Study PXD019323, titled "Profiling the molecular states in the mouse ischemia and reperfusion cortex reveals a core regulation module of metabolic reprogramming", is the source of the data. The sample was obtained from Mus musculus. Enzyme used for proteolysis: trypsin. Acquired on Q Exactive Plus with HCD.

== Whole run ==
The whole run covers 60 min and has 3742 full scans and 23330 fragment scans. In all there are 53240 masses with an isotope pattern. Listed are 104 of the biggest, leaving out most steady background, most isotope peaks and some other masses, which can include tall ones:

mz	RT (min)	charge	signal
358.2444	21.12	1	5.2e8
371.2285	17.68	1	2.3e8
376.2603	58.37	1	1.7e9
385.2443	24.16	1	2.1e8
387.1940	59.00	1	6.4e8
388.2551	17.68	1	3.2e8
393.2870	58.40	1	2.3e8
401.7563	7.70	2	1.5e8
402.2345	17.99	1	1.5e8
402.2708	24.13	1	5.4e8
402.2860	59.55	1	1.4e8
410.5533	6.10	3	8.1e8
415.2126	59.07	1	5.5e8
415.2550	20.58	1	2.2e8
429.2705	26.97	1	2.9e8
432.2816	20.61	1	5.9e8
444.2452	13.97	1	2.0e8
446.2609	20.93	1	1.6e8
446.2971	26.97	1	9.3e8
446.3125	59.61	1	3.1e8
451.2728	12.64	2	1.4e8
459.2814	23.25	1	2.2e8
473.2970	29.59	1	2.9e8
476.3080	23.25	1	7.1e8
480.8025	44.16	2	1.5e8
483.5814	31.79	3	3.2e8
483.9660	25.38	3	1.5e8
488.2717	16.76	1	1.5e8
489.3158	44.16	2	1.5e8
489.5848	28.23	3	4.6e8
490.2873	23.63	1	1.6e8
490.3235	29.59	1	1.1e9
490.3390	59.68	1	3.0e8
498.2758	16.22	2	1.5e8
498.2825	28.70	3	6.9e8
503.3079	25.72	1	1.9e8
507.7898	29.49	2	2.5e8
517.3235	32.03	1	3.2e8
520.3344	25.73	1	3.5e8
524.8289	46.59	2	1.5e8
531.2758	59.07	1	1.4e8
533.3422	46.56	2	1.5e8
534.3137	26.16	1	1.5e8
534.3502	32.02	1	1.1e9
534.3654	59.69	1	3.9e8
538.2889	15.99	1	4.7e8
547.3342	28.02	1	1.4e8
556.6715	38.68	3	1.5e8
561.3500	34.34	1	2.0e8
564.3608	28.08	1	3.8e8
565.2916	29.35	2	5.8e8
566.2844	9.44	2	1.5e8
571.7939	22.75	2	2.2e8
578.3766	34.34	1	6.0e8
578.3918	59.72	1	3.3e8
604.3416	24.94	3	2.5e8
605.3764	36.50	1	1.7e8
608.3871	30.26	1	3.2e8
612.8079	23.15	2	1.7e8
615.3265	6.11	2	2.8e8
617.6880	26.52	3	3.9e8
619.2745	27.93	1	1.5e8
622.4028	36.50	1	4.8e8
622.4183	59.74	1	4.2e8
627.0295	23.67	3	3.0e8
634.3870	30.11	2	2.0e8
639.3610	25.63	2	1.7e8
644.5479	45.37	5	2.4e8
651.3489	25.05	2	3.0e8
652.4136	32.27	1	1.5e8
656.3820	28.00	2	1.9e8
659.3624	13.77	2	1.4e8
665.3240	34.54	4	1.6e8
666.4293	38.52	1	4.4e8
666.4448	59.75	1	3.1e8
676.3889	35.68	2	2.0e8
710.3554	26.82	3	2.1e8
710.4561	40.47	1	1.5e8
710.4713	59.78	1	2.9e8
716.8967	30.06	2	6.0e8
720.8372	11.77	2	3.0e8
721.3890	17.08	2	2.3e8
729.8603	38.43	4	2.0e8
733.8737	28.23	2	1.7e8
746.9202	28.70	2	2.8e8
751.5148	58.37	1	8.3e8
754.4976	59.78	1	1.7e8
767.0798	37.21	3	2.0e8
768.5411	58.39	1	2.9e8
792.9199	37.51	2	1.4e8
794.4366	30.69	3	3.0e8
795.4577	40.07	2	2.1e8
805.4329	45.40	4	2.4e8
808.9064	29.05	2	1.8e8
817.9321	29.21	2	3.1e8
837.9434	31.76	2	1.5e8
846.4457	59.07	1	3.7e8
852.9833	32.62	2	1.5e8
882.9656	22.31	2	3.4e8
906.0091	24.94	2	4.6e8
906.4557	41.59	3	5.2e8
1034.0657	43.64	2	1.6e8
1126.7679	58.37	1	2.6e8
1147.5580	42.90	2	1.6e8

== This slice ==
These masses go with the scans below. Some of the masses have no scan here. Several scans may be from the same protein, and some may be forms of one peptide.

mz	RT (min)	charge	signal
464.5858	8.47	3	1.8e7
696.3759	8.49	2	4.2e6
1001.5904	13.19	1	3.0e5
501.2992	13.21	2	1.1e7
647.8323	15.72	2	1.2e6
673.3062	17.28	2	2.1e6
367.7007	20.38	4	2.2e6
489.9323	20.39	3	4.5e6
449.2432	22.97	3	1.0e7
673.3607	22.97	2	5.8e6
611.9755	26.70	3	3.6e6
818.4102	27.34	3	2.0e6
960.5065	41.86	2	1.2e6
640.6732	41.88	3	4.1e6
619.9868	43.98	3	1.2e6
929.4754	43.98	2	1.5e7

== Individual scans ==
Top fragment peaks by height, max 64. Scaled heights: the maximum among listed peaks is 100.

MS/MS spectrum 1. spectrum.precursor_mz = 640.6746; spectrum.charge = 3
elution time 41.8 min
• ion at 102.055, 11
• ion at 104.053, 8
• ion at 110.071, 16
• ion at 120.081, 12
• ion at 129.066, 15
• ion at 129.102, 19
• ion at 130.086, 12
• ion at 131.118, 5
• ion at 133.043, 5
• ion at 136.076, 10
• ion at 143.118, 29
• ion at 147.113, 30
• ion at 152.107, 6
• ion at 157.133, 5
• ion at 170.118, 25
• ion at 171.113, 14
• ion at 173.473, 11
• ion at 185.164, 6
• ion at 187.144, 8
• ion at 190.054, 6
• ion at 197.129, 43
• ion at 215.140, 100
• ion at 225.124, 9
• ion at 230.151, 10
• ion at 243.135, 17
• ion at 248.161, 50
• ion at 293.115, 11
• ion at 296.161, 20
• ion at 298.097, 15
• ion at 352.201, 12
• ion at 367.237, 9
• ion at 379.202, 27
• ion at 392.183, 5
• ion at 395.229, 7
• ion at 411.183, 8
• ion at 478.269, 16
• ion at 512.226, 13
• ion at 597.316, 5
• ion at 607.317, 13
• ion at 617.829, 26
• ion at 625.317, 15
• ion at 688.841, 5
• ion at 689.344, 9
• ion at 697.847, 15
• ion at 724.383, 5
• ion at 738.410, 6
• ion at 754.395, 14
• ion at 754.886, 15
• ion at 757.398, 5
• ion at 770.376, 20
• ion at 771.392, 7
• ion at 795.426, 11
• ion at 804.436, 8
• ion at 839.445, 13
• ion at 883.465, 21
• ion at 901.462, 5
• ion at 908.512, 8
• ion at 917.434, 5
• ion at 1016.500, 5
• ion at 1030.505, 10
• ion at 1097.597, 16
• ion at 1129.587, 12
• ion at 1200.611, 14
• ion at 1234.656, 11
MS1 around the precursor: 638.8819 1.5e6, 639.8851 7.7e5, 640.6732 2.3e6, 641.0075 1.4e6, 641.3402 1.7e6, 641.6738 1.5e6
Assignments: [(102.055, "a1"), (104.053, "imm. M"), (110.071, "imm. H"), (129.102, "y1-H2O"), (130.086, "y1-NH3"), (133.043, "imm. C(cam)"), (136.076, "imm. Y"), (143.118, "int. AV-CO"), (147.113, "y1"), (171.113, "int. AV"), (215.140, "a2"), (225.124, "b2-H2O"), (230.151, "y2-H2O"), (243.135, "b2"), (248.161, "y2"), (293.115, "int. YE"), (296.161, "b3-H2O"), (298.097, "int. C[Carbamidomethyl]H"), (352.201, "int. HK[hydroxyisobutyryl]"), (379.202, "y3"), (392.183, "int. YEV"), (395.229, "b4-H2O"), (411.183, "int. LC[Carbamidomethyl]H"), (478.269, "y4"), (512.226, "int. C[Carbamidomethyl]HK[hydroxyisobutyryl]"), (607.317, "y5"), (617.829, "y9^2"), (625.317, "int. LC[Carbamidomethyl]HK[hydroxyisobutyryl]"), (688.841, "y10-H2O^2"), (689.344, "y10-NH3^2"), (697.847, "y10^2"), (754.395, "y11^2"), (770.376, "y6"), (839.445, "y13^2"), (883.465, "y7"), (1097.597, "y8"), (1234.656, "y9")]
Sequence: EIAVLC[Carbamidomethyl]HK[hydroxyisobutyryl]LYEVMTK
Chance of being right: 0.90

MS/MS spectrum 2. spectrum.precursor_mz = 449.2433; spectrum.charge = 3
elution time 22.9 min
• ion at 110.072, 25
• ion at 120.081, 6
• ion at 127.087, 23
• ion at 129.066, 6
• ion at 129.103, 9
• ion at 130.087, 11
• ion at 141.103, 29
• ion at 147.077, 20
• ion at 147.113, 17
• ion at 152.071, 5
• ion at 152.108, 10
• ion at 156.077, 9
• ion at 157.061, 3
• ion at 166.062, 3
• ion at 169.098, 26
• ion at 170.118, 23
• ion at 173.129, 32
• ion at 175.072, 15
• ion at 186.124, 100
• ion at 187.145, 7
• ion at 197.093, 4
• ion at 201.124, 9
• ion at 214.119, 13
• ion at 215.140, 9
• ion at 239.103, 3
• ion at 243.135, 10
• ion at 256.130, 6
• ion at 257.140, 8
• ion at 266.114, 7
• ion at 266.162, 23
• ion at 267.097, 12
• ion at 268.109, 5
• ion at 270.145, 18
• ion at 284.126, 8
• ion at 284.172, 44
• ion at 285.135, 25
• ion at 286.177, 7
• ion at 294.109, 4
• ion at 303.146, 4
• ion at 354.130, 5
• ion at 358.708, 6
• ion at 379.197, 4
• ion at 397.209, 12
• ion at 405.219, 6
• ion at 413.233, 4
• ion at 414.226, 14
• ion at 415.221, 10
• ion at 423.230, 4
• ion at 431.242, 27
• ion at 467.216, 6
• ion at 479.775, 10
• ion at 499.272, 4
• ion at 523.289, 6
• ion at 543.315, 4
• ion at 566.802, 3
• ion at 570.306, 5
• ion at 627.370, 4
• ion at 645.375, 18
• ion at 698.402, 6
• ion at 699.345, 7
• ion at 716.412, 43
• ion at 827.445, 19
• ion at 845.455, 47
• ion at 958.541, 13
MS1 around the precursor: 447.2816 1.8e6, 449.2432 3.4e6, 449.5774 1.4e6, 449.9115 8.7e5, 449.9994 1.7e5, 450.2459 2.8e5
Assignments: [(110.072, "imm. H"), (120.081, "imm. F"), (129.103, "y1-H2O"), (130.087, "y1-NH3"), (147.077, "int. SS-CO"), (147.113, "y1"), (157.061, "int. SS-H2O"), (173.129, "int. SL-CO"), (175.072, "int. SS"), (186.124, "a2"), (197.093, "b2-NH3"), (201.124, "int. SL"), (214.119, "b2"), (215.140, "int. LE-CO"), (243.135, "int. LE"), (257.140, "int. FH-CO"), (266.162, "y2-H2O"), (284.126, "b3-NH3"), (284.172, "y2"), (285.135, "int. FH"), (286.177, "int. AK[hydroxyisobutyryl]"), (358.708, "y5^2"), (397.209, "int. EAK[hydroxyisobutyryl]-H2O"), (413.233, "y3-H2O"), (414.226, "y6-H2O^2"), (415.221, "int. EAK[hydroxyisobutyryl]"), (423.230, "y6^2"), (431.242, "y3"), (479.775, "y7^2"), (523.289, "y8^2"), (566.802, "y9^2"), (570.306, "int. AK[hydroxyisobutyryl]FH"), (645.375, "y4"), (716.412, "y5"), (827.445, "y6-H2O"), (845.455, "y6"), (958.541, "y7")]
Sequence: NVSSLEAK[hydroxyisobutyryl]FHK
Chance of being right: 0.90

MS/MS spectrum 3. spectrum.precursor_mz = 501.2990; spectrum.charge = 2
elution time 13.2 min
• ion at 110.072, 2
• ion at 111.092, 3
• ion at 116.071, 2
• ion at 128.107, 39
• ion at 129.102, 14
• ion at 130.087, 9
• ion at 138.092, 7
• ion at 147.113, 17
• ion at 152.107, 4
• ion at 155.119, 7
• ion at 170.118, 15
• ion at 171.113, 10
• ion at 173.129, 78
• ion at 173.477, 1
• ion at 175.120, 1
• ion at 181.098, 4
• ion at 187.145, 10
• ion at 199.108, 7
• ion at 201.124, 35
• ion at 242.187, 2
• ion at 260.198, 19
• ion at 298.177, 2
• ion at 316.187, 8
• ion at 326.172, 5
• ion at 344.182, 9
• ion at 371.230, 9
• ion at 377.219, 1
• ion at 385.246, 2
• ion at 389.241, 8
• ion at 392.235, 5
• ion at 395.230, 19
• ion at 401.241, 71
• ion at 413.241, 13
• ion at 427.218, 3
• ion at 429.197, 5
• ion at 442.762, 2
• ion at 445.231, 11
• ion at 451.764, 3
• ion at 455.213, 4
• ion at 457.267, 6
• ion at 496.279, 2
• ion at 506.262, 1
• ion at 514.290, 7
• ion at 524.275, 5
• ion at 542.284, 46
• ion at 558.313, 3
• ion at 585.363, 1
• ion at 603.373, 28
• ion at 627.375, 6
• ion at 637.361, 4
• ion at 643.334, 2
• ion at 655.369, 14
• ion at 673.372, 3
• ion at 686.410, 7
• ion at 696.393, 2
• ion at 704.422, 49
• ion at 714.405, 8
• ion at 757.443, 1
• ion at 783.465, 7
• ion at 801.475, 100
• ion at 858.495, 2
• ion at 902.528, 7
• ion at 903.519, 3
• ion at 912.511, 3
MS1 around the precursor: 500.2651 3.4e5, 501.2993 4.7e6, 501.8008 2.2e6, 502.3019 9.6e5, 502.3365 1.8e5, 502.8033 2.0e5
Assignments: [(129.102, "y1-H2O"), (130.087, "y1-NH3"), (147.113, "y1"), (171.113, "int. TP-CO"), (173.129, "a2"), (181.098, "int. TP-H2O"), (199.108, "int. TP"), (201.124, "b2"), (242.187, "y2-H2O"), (260.198, "y2"), (298.177, "b3"), (316.187, "int. TK[hydroxyisobutyryl]"), (326.172, "int. K[hydroxyisobutyryl]E-H2O"), (344.182, "int. K[hydroxyisobutyryl]E"), (371.230, "y3-H2O"), (389.241, "y3"), (392.235, "y6-H2O^2"), (395.230, "int. PTK[hydroxyisobutyryl]-H2O"), (401.241, "y6^2"), (413.241, "int. PTK[hydroxyisobutyryl]"), (427.218, "int. TK[hydroxyisobutyryl]E-H2O"), (442.762, "y7-H2O^2"), (445.231, "int. TK[hydroxyisobutyryl]E"), (451.764, "y7^2"), (457.267, "int. K[hydroxyisobutyryl]EL"), (514.290, "int. TPTK[hydroxyisobutyryl]"), (542.284, "int. PTK[hydroxyisobutyryl]E"), (558.313, "int. TK[hydroxyisobutyryl]EL"), (585.363, "y4-H2O"), (603.373, "y4"), (655.369, "int. PTK[hydroxyisobutyryl]EL"), (686.410, "y5-H2O"), (704.422, "y5"), (783.465, "y6-H2O"), (801.475, "y6"), (902.528, "y7")]
Sequence: VTPTK[hydroxyisobutyryl]ELK
Chance of being right: 0.90

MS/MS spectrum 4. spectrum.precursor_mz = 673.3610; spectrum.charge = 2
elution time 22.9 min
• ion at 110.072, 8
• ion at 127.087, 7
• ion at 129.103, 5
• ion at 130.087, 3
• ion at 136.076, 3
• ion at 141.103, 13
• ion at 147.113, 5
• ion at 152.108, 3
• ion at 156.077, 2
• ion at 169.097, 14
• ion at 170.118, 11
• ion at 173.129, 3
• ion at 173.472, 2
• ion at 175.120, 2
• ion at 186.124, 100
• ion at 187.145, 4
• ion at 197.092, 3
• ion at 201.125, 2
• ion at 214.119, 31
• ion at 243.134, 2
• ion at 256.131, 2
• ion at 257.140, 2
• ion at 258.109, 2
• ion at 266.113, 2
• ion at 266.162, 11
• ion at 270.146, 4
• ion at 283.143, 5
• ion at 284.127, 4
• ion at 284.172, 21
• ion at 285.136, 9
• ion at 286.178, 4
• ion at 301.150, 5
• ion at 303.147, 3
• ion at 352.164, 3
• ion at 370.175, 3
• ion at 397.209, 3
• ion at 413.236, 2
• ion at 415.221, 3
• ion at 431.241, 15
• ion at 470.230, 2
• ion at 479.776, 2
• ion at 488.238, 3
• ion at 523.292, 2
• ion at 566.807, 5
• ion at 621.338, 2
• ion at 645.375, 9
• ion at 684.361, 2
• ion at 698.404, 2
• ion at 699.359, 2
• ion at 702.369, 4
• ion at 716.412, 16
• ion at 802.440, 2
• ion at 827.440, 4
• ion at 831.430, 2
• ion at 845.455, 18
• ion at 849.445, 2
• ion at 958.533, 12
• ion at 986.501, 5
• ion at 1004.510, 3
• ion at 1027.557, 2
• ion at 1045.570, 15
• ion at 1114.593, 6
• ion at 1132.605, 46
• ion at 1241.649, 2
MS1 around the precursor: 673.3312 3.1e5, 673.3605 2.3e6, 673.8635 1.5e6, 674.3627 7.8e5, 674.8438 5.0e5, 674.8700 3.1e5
The same neutral mass as scan 2, at another charge and at about the same time. Shared peaks include scan 2's y3, y4, y5, y6, y7, y7^2, y8^2 and y9^2.
Assignments: [(110.072, "imm. H"), (129.103, "y1-H2O"), (130.087, "y1-NH3"), (147.113, "y1"), (173.129, "int. SL-CO"), (186.124, "a2"), (197.092, "b2-NH3"), (201.125, "int. SL"), (214.119, "b2"), (243.134, "int. LE"), (257.140, "int. FH-CO"), (266.162, "y2-H2O"), (283.143, "b3-H2O"), (284.127, "b3-NH3"), (284.172, "y2"), (285.136, "int. FH"), (286.178, "int. AK[hydroxyisobutyryl]"), (301.150, "b3"), (370.175, "b4-H2O"), (397.209, "int. EAK[hydroxyisobutyryl]-H2O"), (415.221, "int. EAK[hydroxyisobutyryl]"), (431.241, "y3"), (479.776, "y7^2"), (523.292, "y8^2"), (566.807, "y9^2"), (645.375, "y4"), (716.412, "y5"), (827.440, "y6-H2O"), (845.455, "y6"), (958.533, "y7"), (1027.557, "y8-H2O"), (1045.570, "y8"), (1114.593, "y9-H2O"), (1132.605, "y9")]
Sequence: NVSSLEAK[hydroxyisobutyryl]FHK
Chance of being right: 0.90

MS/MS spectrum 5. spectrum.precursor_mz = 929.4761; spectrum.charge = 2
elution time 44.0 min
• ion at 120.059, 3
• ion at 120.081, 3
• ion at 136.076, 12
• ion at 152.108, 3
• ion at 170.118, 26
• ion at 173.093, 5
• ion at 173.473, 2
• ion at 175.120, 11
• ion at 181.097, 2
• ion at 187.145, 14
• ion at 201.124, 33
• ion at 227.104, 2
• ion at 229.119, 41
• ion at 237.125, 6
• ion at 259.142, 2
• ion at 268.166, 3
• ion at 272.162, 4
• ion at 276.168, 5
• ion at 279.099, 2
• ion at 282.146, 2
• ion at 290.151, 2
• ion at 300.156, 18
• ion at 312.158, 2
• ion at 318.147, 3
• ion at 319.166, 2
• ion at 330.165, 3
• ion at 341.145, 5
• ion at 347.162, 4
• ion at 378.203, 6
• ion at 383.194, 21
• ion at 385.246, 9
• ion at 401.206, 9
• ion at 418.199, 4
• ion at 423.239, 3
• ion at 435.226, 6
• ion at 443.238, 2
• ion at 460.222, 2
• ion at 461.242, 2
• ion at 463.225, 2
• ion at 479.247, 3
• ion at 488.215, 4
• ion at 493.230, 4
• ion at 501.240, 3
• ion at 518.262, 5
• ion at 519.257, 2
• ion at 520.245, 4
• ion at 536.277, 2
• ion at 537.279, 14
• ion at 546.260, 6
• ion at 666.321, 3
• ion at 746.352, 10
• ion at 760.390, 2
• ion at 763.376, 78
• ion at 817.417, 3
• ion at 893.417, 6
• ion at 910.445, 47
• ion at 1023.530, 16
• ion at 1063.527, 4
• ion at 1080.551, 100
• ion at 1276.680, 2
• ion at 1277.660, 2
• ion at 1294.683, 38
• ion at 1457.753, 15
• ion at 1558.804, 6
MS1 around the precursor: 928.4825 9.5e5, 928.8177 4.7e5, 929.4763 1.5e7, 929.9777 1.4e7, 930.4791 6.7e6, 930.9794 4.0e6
Assignments: [(120.081, "imm. F"), (136.076, "imm. Y"), (173.093, "int. AT"), (175.120, "y1"), (201.124, "a2"), (227.104, "int. PE"), (229.119, "b2"), (259.142, "y2-NH3"), (272.162, "a3"), (276.168, "y2"), (282.146, "b3-H2O"), (300.156, "b3"), (341.145, "int. PEN"), (378.203, "int. YK[hydroxyisobutyryl]"), (383.194, "b4-H2O"), (385.246, "int. K[hydroxyisobutyryl]GL"), (401.206, "b4"), (423.239, "y3"), (435.226, "int. YK[hydroxyisobutyryl]G"), (488.215, "int. FPEN"), (536.277, "int. TYK[hydroxyisobutyryl]G"), (537.279, "y4"), (546.260, "b5-H2O"), (666.321, "y5"), (746.352, "y6-NH3"), (760.390, "b6-H2O"), (763.376, "y6"), (817.417, "b7-H2O"), (893.417, "y7-NH3"), (910.445, "y7"), (1023.530, "y8"), (1063.527, "y9-NH3"), (1080.551, "y9"), (1276.680, "y10-H2O"), (1277.660, "y10-NH3"), (1294.683, "y10"), (1457.753, "y11"), (1558.804, "y12")]
Sequence: DLATYK[hydroxyisobutyryl]GLFPENFTR
Chance of being right: 0.90

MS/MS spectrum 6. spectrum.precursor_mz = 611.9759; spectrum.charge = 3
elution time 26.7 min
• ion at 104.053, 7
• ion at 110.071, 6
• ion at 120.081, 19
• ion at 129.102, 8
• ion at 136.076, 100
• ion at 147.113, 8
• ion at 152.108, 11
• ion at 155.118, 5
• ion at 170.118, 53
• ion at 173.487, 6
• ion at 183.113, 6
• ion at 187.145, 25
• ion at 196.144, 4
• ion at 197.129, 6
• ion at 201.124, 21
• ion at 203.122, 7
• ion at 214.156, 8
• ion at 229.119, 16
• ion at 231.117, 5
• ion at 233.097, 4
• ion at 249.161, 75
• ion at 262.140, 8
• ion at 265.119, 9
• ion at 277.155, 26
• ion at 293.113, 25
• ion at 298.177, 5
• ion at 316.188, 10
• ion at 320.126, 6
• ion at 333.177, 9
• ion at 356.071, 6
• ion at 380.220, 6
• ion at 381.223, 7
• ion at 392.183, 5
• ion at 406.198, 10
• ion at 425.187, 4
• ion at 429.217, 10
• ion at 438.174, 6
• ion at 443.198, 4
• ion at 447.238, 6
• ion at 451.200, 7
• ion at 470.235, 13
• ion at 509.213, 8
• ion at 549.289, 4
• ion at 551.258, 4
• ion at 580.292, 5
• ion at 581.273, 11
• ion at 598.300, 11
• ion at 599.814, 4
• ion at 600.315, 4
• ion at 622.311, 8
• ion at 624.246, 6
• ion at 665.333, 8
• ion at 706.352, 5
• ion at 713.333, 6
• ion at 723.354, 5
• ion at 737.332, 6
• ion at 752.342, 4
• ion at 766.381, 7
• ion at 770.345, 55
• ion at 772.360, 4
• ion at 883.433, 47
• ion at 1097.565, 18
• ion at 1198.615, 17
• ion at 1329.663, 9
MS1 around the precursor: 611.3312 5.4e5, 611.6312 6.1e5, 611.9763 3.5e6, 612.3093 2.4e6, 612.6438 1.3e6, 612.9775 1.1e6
Assignments: [(104.053, "imm. M"), (110.071, "imm. H"), (129.102, "y1-H2O"), (136.076, "imm. Y"), (147.113, "y1"), (201.124, "int. EV-CO"), (203.122, "int. VM-CO"), (229.119, "int. EV"), (231.117, "int. VM"), (233.097, "int. MT"), (249.161, "a2"), (262.140, "y2"), (265.119, "int. YE-CO"), (277.155, "b2"), (293.113, "int. YE"), (298.177, "int. TK[hydroxyisobutyryl]-H2O"), (316.188, "int. TK[hydroxyisobutyryl]"), (333.177, "y3"), (392.183, "int. YEV"), (406.198, "b3"), (438.174, "int. GDQH"), (470.235, "y4"), (549.289, "y9^2"), (580.292, "y5-H2O"), (581.273, "y5-NH3"), (598.300, "y5"), (599.814, "y10^2"), (600.315, "y10^2+i"), (665.333, "y11^2"), (706.352, "y12-NH3^2"), (713.333, "y6"), (752.342, "y7-H2O"), (770.345, "y7"), (883.433, "y8"), (1097.565, "y9"), (1198.615, "y10"), (1329.663, "y11")]
Sequence: LYEVMTK[hydroxyisobutyryl]LGDQHADK
Chance of being right: 0.90

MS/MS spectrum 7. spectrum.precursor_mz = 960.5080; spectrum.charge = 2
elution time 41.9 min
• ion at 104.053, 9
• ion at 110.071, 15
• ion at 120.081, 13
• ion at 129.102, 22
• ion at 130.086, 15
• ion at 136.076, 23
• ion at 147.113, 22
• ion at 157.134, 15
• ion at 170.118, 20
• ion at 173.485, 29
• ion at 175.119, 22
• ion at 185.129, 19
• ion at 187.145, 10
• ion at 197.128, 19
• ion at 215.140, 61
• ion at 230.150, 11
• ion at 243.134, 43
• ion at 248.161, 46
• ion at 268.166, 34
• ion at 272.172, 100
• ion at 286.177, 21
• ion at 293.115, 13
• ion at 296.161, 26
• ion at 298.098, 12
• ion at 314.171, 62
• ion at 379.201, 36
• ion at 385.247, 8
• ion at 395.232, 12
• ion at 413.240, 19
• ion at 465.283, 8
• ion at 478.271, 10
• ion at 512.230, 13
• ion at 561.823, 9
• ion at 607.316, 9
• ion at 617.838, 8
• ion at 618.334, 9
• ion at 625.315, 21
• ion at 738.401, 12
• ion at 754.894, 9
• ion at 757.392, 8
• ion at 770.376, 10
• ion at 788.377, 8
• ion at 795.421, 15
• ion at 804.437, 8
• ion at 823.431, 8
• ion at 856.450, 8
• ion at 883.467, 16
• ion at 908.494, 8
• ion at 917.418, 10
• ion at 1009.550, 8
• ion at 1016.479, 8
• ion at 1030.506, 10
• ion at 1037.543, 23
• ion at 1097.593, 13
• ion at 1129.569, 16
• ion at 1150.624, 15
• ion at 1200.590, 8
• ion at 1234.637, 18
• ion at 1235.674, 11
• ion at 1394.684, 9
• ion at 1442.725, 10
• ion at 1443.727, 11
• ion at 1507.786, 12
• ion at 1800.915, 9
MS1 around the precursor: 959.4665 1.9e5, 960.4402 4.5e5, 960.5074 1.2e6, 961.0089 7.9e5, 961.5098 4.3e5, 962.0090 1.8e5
Same neutral mass as scan 1, in a different charge state and at about the same time. Recurring here: scan 1's y3, y4, y5, y6, y7, y8, y9 and y9^2.
Assignments: [(104.053, "imm. M"), (110.071, "imm. H"), (129.102, "y1-H2O"), (130.086, "y1-NH3"), (136.076, "imm. Y"), (147.113, "y1"), (157.134, "int. IA-CO"), (185.129, "int. IA"), (215.140, "a2"), (230.150, "y2-H2O"), (243.134, "b2"), (248.161, "y2"), (286.177, "a3"), (293.115, "int. YE"), (296.161, "b3-H2O"), (298.098, "int. C[Carbamidomethyl]H"), (314.171, "b3"), (379.201, "y3"), (385.247, "a4"), (395.232, "b4-H2O"), (413.240, "b4"), (465.283, "int. HK[hydroxyisobutyryl]L"), (478.271, "y4"), (512.230, "int. C[Carbamidomethyl]HK[hydroxyisobutyryl]"), (607.316, "y5"), (617.838, "y9^2"), (618.334, "y9^2+i"), (625.315, "int. LC[Carbamidomethyl]HK[hydroxyisobutyryl]"), (770.376, "y6"), (883.467, "y7"), (1009.550, "a8"), (1037.543, "b8"), (1097.593, "y8"), (1150.624, "b9"), (1234.637, "y9"), (1394.684, "y10"), (1442.725, "b11"), (1443.727, "b11+i"), (1507.786, "y11")]
Sequence: EIAVLC[Carbamidomethyl]HK[hydroxyisobutyryl]LYEVMTK
Chance of being right: 0.90

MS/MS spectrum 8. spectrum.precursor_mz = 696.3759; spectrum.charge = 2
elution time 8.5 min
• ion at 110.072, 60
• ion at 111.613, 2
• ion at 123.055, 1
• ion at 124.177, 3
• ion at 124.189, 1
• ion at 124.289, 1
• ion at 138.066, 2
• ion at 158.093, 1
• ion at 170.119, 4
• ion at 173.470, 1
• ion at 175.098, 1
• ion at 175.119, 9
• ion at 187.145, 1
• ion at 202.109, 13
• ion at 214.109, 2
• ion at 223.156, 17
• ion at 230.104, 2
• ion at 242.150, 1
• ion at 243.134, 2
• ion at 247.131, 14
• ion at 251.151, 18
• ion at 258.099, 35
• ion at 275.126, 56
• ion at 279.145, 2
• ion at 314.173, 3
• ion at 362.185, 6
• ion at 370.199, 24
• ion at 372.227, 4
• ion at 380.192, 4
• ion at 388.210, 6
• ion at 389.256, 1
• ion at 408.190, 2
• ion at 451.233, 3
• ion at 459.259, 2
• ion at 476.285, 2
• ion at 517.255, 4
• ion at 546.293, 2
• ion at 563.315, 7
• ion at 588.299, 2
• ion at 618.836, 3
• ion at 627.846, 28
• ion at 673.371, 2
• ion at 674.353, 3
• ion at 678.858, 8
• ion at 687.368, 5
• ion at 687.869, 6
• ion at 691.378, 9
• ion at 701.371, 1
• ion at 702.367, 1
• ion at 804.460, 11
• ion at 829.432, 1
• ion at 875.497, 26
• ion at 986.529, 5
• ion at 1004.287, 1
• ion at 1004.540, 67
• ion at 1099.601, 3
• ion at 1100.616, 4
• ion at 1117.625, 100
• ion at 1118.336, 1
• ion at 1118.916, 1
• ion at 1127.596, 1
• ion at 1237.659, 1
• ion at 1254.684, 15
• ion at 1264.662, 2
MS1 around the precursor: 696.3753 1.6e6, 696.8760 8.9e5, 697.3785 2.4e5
Assignments: [(110.072, "imm. H"), (158.093, "y1-NH3"), (175.119, "y1"), (223.156, "int. HL-CO"), (242.150, "int. LQ"), (243.134, "int. LE"), (247.131, "a2"), (251.151, "int. HL"), (275.126, "b2"), (314.173, "int. LEA"), (362.185, "int. HLE-H2O"), (370.199, "b3-H2O"), (372.227, "y2-NH3"), (380.192, "int. HLE"), (388.210, "b3"), (389.256, "y2"), (451.233, "int. HLEA"), (459.259, "y3-NH3"), (476.285, "y3"), (517.255, "b4"), (546.293, "y4-NH3"), (563.315, "y4"), (618.836, "y10-H2O^2"), (627.846, "y10^2"), (673.371, "y5-H2O"), (674.353, "y5-NH3"), (687.368, "precursor-H2O^2"), (687.869, "precursor-NH3^2"), (691.378, "y5"), (701.371, "b6"), (804.460, "y6"), (829.432, "b7"), (875.497, "y7"), (986.529, "y8-H2O"), (1004.540, "y8"), (1117.625, "y9"), (1237.659, "y10-NH3"), (1254.684, "y10")]
Sequence: HHLEALQSSK[hydroxyisobutyryl]R
Chance of being right: 0.90

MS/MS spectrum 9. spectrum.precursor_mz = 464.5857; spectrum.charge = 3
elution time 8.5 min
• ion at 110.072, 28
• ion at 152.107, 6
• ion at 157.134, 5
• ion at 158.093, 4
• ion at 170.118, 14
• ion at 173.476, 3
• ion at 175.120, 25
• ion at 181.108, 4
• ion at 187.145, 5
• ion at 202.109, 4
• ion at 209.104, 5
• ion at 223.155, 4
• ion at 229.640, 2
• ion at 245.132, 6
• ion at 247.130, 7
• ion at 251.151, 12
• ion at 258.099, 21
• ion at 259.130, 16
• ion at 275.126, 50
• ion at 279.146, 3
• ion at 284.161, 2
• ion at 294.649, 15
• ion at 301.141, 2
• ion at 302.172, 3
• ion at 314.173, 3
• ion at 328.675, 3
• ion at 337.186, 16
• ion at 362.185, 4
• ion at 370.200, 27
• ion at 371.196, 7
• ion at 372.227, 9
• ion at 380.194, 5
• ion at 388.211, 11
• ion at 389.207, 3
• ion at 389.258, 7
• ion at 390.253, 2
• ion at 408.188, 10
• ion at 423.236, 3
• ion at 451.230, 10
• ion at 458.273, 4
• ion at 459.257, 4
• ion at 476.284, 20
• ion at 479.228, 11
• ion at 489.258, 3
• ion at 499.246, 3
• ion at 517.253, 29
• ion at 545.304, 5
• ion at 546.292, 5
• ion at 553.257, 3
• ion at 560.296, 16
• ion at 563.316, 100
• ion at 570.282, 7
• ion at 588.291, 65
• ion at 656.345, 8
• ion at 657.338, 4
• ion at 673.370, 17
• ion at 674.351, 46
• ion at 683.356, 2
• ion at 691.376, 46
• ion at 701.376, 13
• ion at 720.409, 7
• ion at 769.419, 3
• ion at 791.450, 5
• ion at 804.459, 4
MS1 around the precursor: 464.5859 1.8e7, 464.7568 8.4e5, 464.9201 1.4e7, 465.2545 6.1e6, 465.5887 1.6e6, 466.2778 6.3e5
The same neutral mass as scan 8, in a different charge state and at about the same time. The peaks in common include scan 8's b3, b4, b6, y1, y3, y4, y5 and y6.
Assignments: [(110.072, "imm. H"), (158.093, "y1-NH3"), (175.120, "y1"), (223.155, "int. HL-CO"), (229.640, "y3-H2O^2"), (247.130, "a2"), (251.151, "int. HL"), (259.130, "b4^2"), (275.126, "b2"), (284.161, "int. SK[hydroxyisobutyryl]-H2O"), (294.649, "b5^2"), (302.172, "int. SK[hydroxyisobutyryl]"), (314.173, "int. LEA"), (337.186, "y5-H2O^2"), (362.185, "int. HLE-H2O"), (370.200, "b3-H2O"), (371.196, "int. SSK[hydroxyisobutyryl]-H2O"), (372.227, "y2-NH3"), (380.194, "int. HLE"), (388.211, "b3"), (389.207, "int. SSK[hydroxyisobutyryl]"), (451.230, "int. HLEA"), (458.273, "y3-H2O"), (459.257, "y3-NH3"), (476.284, "y3"), (489.258, "a4"), (499.246, "b4-H2O"), (517.253, "b4"), (545.304, "y4-H2O"), (546.292, "y4-NH3"), (560.296, "a5"), (563.316, "y4"), (570.282, "b5-H2O"), (588.291, "b5"), (673.370, "y5-H2O"), (674.351, "y5-NH3"), (691.376, "y5"), (701.376, "b6"), (804.459, "y6")]
Sequence: HHLEALQSSK[hydroxyisobutyryl]R
Chance of being right: 0.90

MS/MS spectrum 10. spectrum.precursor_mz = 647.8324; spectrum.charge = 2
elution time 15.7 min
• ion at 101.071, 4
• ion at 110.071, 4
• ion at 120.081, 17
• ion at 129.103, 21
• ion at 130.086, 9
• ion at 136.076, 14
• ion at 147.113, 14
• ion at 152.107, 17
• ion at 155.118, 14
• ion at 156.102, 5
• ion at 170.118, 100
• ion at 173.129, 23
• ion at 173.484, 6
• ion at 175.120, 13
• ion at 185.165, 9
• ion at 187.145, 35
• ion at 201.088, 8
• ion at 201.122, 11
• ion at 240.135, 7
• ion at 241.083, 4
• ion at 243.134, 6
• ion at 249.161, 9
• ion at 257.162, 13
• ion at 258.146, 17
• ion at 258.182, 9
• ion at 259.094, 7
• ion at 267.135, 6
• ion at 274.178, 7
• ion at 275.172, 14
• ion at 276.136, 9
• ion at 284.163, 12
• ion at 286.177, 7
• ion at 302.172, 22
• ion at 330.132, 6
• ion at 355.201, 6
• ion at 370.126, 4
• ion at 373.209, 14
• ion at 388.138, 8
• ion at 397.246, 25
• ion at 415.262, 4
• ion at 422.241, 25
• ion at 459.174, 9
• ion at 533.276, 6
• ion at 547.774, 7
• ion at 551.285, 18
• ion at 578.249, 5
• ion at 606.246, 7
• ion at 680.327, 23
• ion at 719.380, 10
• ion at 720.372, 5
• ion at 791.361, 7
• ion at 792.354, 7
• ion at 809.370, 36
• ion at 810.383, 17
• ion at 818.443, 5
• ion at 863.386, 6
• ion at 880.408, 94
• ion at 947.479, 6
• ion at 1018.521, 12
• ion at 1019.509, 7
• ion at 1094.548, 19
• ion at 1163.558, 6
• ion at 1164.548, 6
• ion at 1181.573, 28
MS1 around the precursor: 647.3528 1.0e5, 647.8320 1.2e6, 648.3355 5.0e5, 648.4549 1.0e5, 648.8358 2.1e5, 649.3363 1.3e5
Assignments: [(101.071, "imm. Q"), (120.081, "imm. F"), (129.103, "y1-H2O"), (130.086, "y1-NH3"), (147.113, "y1"), (173.129, "a2"), (201.088, "int. AE"), (201.122, "b2"), (241.083, "int. EE-H2O"), (257.162, "y2-H2O"), (258.146, "y2-NH3"), (258.182, "int. K[hydroxyisobutyryl]A-CO"), (259.094, "int. EE"), (274.178, "int. SK[hydroxyisobutyryl]-CO"), (275.172, "y2"), (276.136, "int. FQ"), (284.163, "int. SK[hydroxyisobutyryl]-H2O"), (286.177, "int. K[hydroxyisobutyryl]A"), (302.172, "int. SK[hydroxyisobutyryl]"), (330.132, "int. AEE"), (355.201, "int. SK[hydroxyisobutyryl]A-H2O"), (370.126, "int. EEE-H2O"), (373.209, "int. SK[hydroxyisobutyryl]A"), (388.138, "int. EEE"), (397.246, "b3-H2O"), (422.241, "y3"), (459.174, "int. AEEE"), (533.276, "y4-H2O"), (547.774, "y8^2"), (551.285, "y4"), (680.327, "y5"), (791.361, "y6-H2O"), (809.370, "y6"), (863.386, "y7-NH3"), (880.408, "y7"), (1094.548, "y8"), (1163.558, "y9-H2O"), (1164.548, "y9-NH3"), (1181.573, "y9")]
Sequence: ISK[hydroxyisobutyryl]AEEEFQK
Chance of being right: 0.90

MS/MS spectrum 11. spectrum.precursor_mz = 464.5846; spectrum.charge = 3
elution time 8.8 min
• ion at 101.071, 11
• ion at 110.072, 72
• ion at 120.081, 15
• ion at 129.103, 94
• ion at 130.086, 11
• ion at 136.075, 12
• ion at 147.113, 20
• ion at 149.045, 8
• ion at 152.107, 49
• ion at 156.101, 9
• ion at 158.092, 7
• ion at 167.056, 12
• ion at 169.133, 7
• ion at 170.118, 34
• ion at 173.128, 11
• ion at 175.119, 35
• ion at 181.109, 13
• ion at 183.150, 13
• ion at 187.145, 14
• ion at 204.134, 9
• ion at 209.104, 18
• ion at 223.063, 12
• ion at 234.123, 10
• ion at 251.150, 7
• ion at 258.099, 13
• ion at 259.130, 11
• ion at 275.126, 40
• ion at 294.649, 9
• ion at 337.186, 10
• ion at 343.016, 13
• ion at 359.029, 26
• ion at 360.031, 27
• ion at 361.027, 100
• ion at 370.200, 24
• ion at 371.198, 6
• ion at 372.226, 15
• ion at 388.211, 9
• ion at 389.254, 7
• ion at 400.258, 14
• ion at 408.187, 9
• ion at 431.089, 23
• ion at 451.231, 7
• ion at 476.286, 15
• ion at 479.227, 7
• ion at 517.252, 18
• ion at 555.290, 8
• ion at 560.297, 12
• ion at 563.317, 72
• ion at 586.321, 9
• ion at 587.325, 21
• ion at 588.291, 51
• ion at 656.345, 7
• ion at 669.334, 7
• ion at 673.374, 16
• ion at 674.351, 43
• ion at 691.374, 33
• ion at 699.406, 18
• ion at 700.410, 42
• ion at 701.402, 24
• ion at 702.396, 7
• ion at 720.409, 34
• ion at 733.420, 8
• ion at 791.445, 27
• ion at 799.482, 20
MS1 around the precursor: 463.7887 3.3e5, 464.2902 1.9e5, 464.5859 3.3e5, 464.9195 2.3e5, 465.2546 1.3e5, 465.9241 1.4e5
The same precursor as scan 9 and at about the same time. Shared peaks include that scan's b4, b4^2, b5, b5^2, y1, y3, y4 and y5.
Assignments: [(101.071, "imm. Q"), (110.072, "imm. H"), (158.092, "y1-NH3"), (175.119, "y1"), (259.130, "b4^2"), (275.126, "b2"), (294.649, "b5^2"), (337.186, "y5-H2O^2"), (370.200, "b3-H2O"), (372.226, "y2-NH3"), (388.211, "b3"), (389.254, "y2"), (451.231, "int. HLEA"), (476.286, "y3"), (517.252, "b4"), (560.297, "a5"), (563.317, "y4"), (588.291, "b5"), (674.351, "y5-NH3"), (691.374, "y5")]
Sequence: HHLEALQSSK[hydroxyisobutyryl]R
Chance of being right: 0.90

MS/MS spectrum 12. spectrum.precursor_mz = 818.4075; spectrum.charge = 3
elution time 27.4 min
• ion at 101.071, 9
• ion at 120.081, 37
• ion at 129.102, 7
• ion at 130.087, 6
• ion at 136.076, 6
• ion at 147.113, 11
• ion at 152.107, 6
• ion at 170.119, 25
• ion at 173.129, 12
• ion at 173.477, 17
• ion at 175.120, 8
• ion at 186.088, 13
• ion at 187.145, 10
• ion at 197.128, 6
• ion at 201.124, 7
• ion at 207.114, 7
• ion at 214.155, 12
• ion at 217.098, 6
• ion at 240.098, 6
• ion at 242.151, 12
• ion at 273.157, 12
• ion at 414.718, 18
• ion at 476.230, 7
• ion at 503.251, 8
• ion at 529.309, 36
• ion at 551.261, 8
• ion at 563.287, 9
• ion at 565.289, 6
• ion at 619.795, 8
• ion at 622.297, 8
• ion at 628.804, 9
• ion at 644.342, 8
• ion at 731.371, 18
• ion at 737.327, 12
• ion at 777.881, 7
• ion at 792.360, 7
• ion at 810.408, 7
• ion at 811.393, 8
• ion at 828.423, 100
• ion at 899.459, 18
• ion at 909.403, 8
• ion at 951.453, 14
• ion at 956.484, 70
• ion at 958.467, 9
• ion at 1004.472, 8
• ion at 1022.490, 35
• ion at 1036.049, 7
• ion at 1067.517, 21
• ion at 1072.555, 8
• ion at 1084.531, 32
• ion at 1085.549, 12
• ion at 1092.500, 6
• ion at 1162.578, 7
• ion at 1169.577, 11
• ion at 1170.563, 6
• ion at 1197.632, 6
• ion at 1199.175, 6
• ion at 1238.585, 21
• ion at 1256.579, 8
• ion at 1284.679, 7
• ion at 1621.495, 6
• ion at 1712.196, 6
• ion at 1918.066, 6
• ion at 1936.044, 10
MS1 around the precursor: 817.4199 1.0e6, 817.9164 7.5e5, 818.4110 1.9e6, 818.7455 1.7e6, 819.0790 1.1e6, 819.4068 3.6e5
Assignments: [(101.071, "imm. Q"), (120.081, "imm. F"), (173.129, "int. SI-CO"), (175.120, "y1"), (186.088, "int. QG"), (201.124, "int. SI"), (214.155, "int. IQ-CO"), (242.151, "int. IQ"), (414.718, "y8^2"), (476.230, "b8^2"), (529.309, "y5"), (551.261, "b5"), (619.795, "b11-H2O^2"), (622.297, "b6"), (628.804, "b11^2"), (644.342, "y6"), (731.371, "y7"), (737.327, "b7"), (777.881, "b14^2"), (810.408, "y8-H2O"), (811.393, "y8-NH3"), (828.423, "y8"), (899.459, "y9"), (951.453, "b8"), (956.484, "y10"), (1004.472, "b9-H2O"), (1022.490, "b9"), (1067.517, "y11-NH3"), (1084.531, "y11"), (1169.577, "b10"), (1170.563, "y22^2"), (1197.632, "y12"), (1238.585, "b11-H2O"), (1256.579, "b11"), (1284.679, "y13")]
Sequence: LGDQHADK[hydroxyisobutyryl]AFSIQGAPSDSGPLR
Chance of being right: 0.90

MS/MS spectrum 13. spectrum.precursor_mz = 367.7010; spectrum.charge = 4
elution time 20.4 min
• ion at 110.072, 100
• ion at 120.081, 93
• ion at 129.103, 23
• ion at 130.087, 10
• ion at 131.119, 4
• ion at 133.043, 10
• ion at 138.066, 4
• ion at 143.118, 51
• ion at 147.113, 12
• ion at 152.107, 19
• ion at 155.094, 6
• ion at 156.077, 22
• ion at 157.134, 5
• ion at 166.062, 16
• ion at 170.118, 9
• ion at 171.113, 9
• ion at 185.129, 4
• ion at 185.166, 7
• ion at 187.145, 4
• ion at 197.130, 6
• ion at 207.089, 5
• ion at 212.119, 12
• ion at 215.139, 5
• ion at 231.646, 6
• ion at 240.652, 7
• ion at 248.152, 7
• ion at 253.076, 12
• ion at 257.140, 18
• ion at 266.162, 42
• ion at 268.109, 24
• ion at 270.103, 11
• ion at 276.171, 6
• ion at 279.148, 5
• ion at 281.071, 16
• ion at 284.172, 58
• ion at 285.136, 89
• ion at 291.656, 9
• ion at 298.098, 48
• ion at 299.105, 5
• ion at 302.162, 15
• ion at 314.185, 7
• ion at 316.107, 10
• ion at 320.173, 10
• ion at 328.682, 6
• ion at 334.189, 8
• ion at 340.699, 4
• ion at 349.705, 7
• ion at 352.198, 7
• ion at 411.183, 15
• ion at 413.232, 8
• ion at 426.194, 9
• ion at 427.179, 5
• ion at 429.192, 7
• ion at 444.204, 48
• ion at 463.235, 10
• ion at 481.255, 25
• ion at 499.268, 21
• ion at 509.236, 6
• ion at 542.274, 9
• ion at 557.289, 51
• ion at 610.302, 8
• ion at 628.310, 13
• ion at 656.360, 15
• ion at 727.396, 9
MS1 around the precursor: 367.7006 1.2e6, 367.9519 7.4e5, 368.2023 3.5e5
Assignments: [(110.072, "imm. H"), (120.081, "imm. F"), (129.103, "y1-H2O"), (130.087, "y1-NH3"), (133.043, "imm. C(cam)"), (143.118, "int. AV-CO"), (147.113, "y1"), (157.134, "int. IA-CO"), (171.113, "int. AV"), (185.129, "int. IA"), (257.140, "a2"), (266.162, "y2-H2O"), (270.103, "int. C[Carbamidomethyl]H-CO"), (279.148, "y4^2"), (284.172, "y2"), (285.136, "b2"), (298.098, "int. C[Carbamidomethyl]H"), (320.173, "y5-NH3^2"), (328.682, "y5^2"), (352.198, "int. HK[hydroxyisobutyryl]"), (411.183, "int. LC[Carbamidomethyl]H"), (426.194, "y3-H2O"), (427.179, "y3-NH3"), (444.204, "y3"), (481.255, "b3-H2O"), (499.268, "b3"), (557.289, "y4"), (610.302, "b4-H2O"), (628.310, "b4"), (656.360, "y5"), (727.396, "y6")]
Sequence: FHK[hydroxyisobutyryl]EIAVLC[Carbamidomethyl]HK
Chance of being right: 0.85

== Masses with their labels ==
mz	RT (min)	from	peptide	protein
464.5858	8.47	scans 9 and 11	HHLEALQSSK[hydroxyisobutyryl]R	Amph
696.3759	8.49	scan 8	HHLEALQSSK[hydroxyisobutyryl]R	Amph
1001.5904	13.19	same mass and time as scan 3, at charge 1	VTPTK[hydroxyisobutyryl]ELK	Amph
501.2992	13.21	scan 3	VTPTK[hydroxyisobutyryl]ELK	Amph
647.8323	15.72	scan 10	ISK[hydroxyisobutyryl]AEEEFQK	Amph
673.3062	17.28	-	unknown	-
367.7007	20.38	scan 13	FHK[hydroxyisobutyryl]EIAVLC[Carbamidomethyl]HK	Amph
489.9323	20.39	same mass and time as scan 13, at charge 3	FHK[hydroxyisobutyryl]EIAVLC[Carbamidomethyl]HK	Amph
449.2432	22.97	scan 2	NVSSLEAK[hydroxyisobutyryl]FHK	Amph
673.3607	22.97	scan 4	NVSSLEAK[hydroxyisobutyryl]FHK	Amph
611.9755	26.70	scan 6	LYEVMTK[hydroxyisobutyryl]LGDQHADK	Amph
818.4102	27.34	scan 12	LGDQHADK[hydroxyisobutyryl]AFSIQGAPSDSGPLR	Amph
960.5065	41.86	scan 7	EIAVLC[Carbamidomethyl]HK[hydroxyisobutyryl]LYEVMTK	Amph
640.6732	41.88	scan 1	EIAVLC[Carbamidomethyl]HK[hydroxyisobutyryl]LYEVMTK	Amph
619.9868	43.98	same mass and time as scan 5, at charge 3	DLATYK[hydroxyisobutyryl]GLFPENFTR	Amph
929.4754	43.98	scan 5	DLATYK[hydroxyisobutyryl]GLFPENFTR	Amph

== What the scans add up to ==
- Scans 1, 2, 3, 4, 5, 6, 7, 8, 9, 10, 11, 12 and 13: 9 peptides of Amphiphysin (Amph, Q7TQF7). These scans cover residues 150-160, 166-175, 208-256, 309-316 and 669-683 of its 686 residues.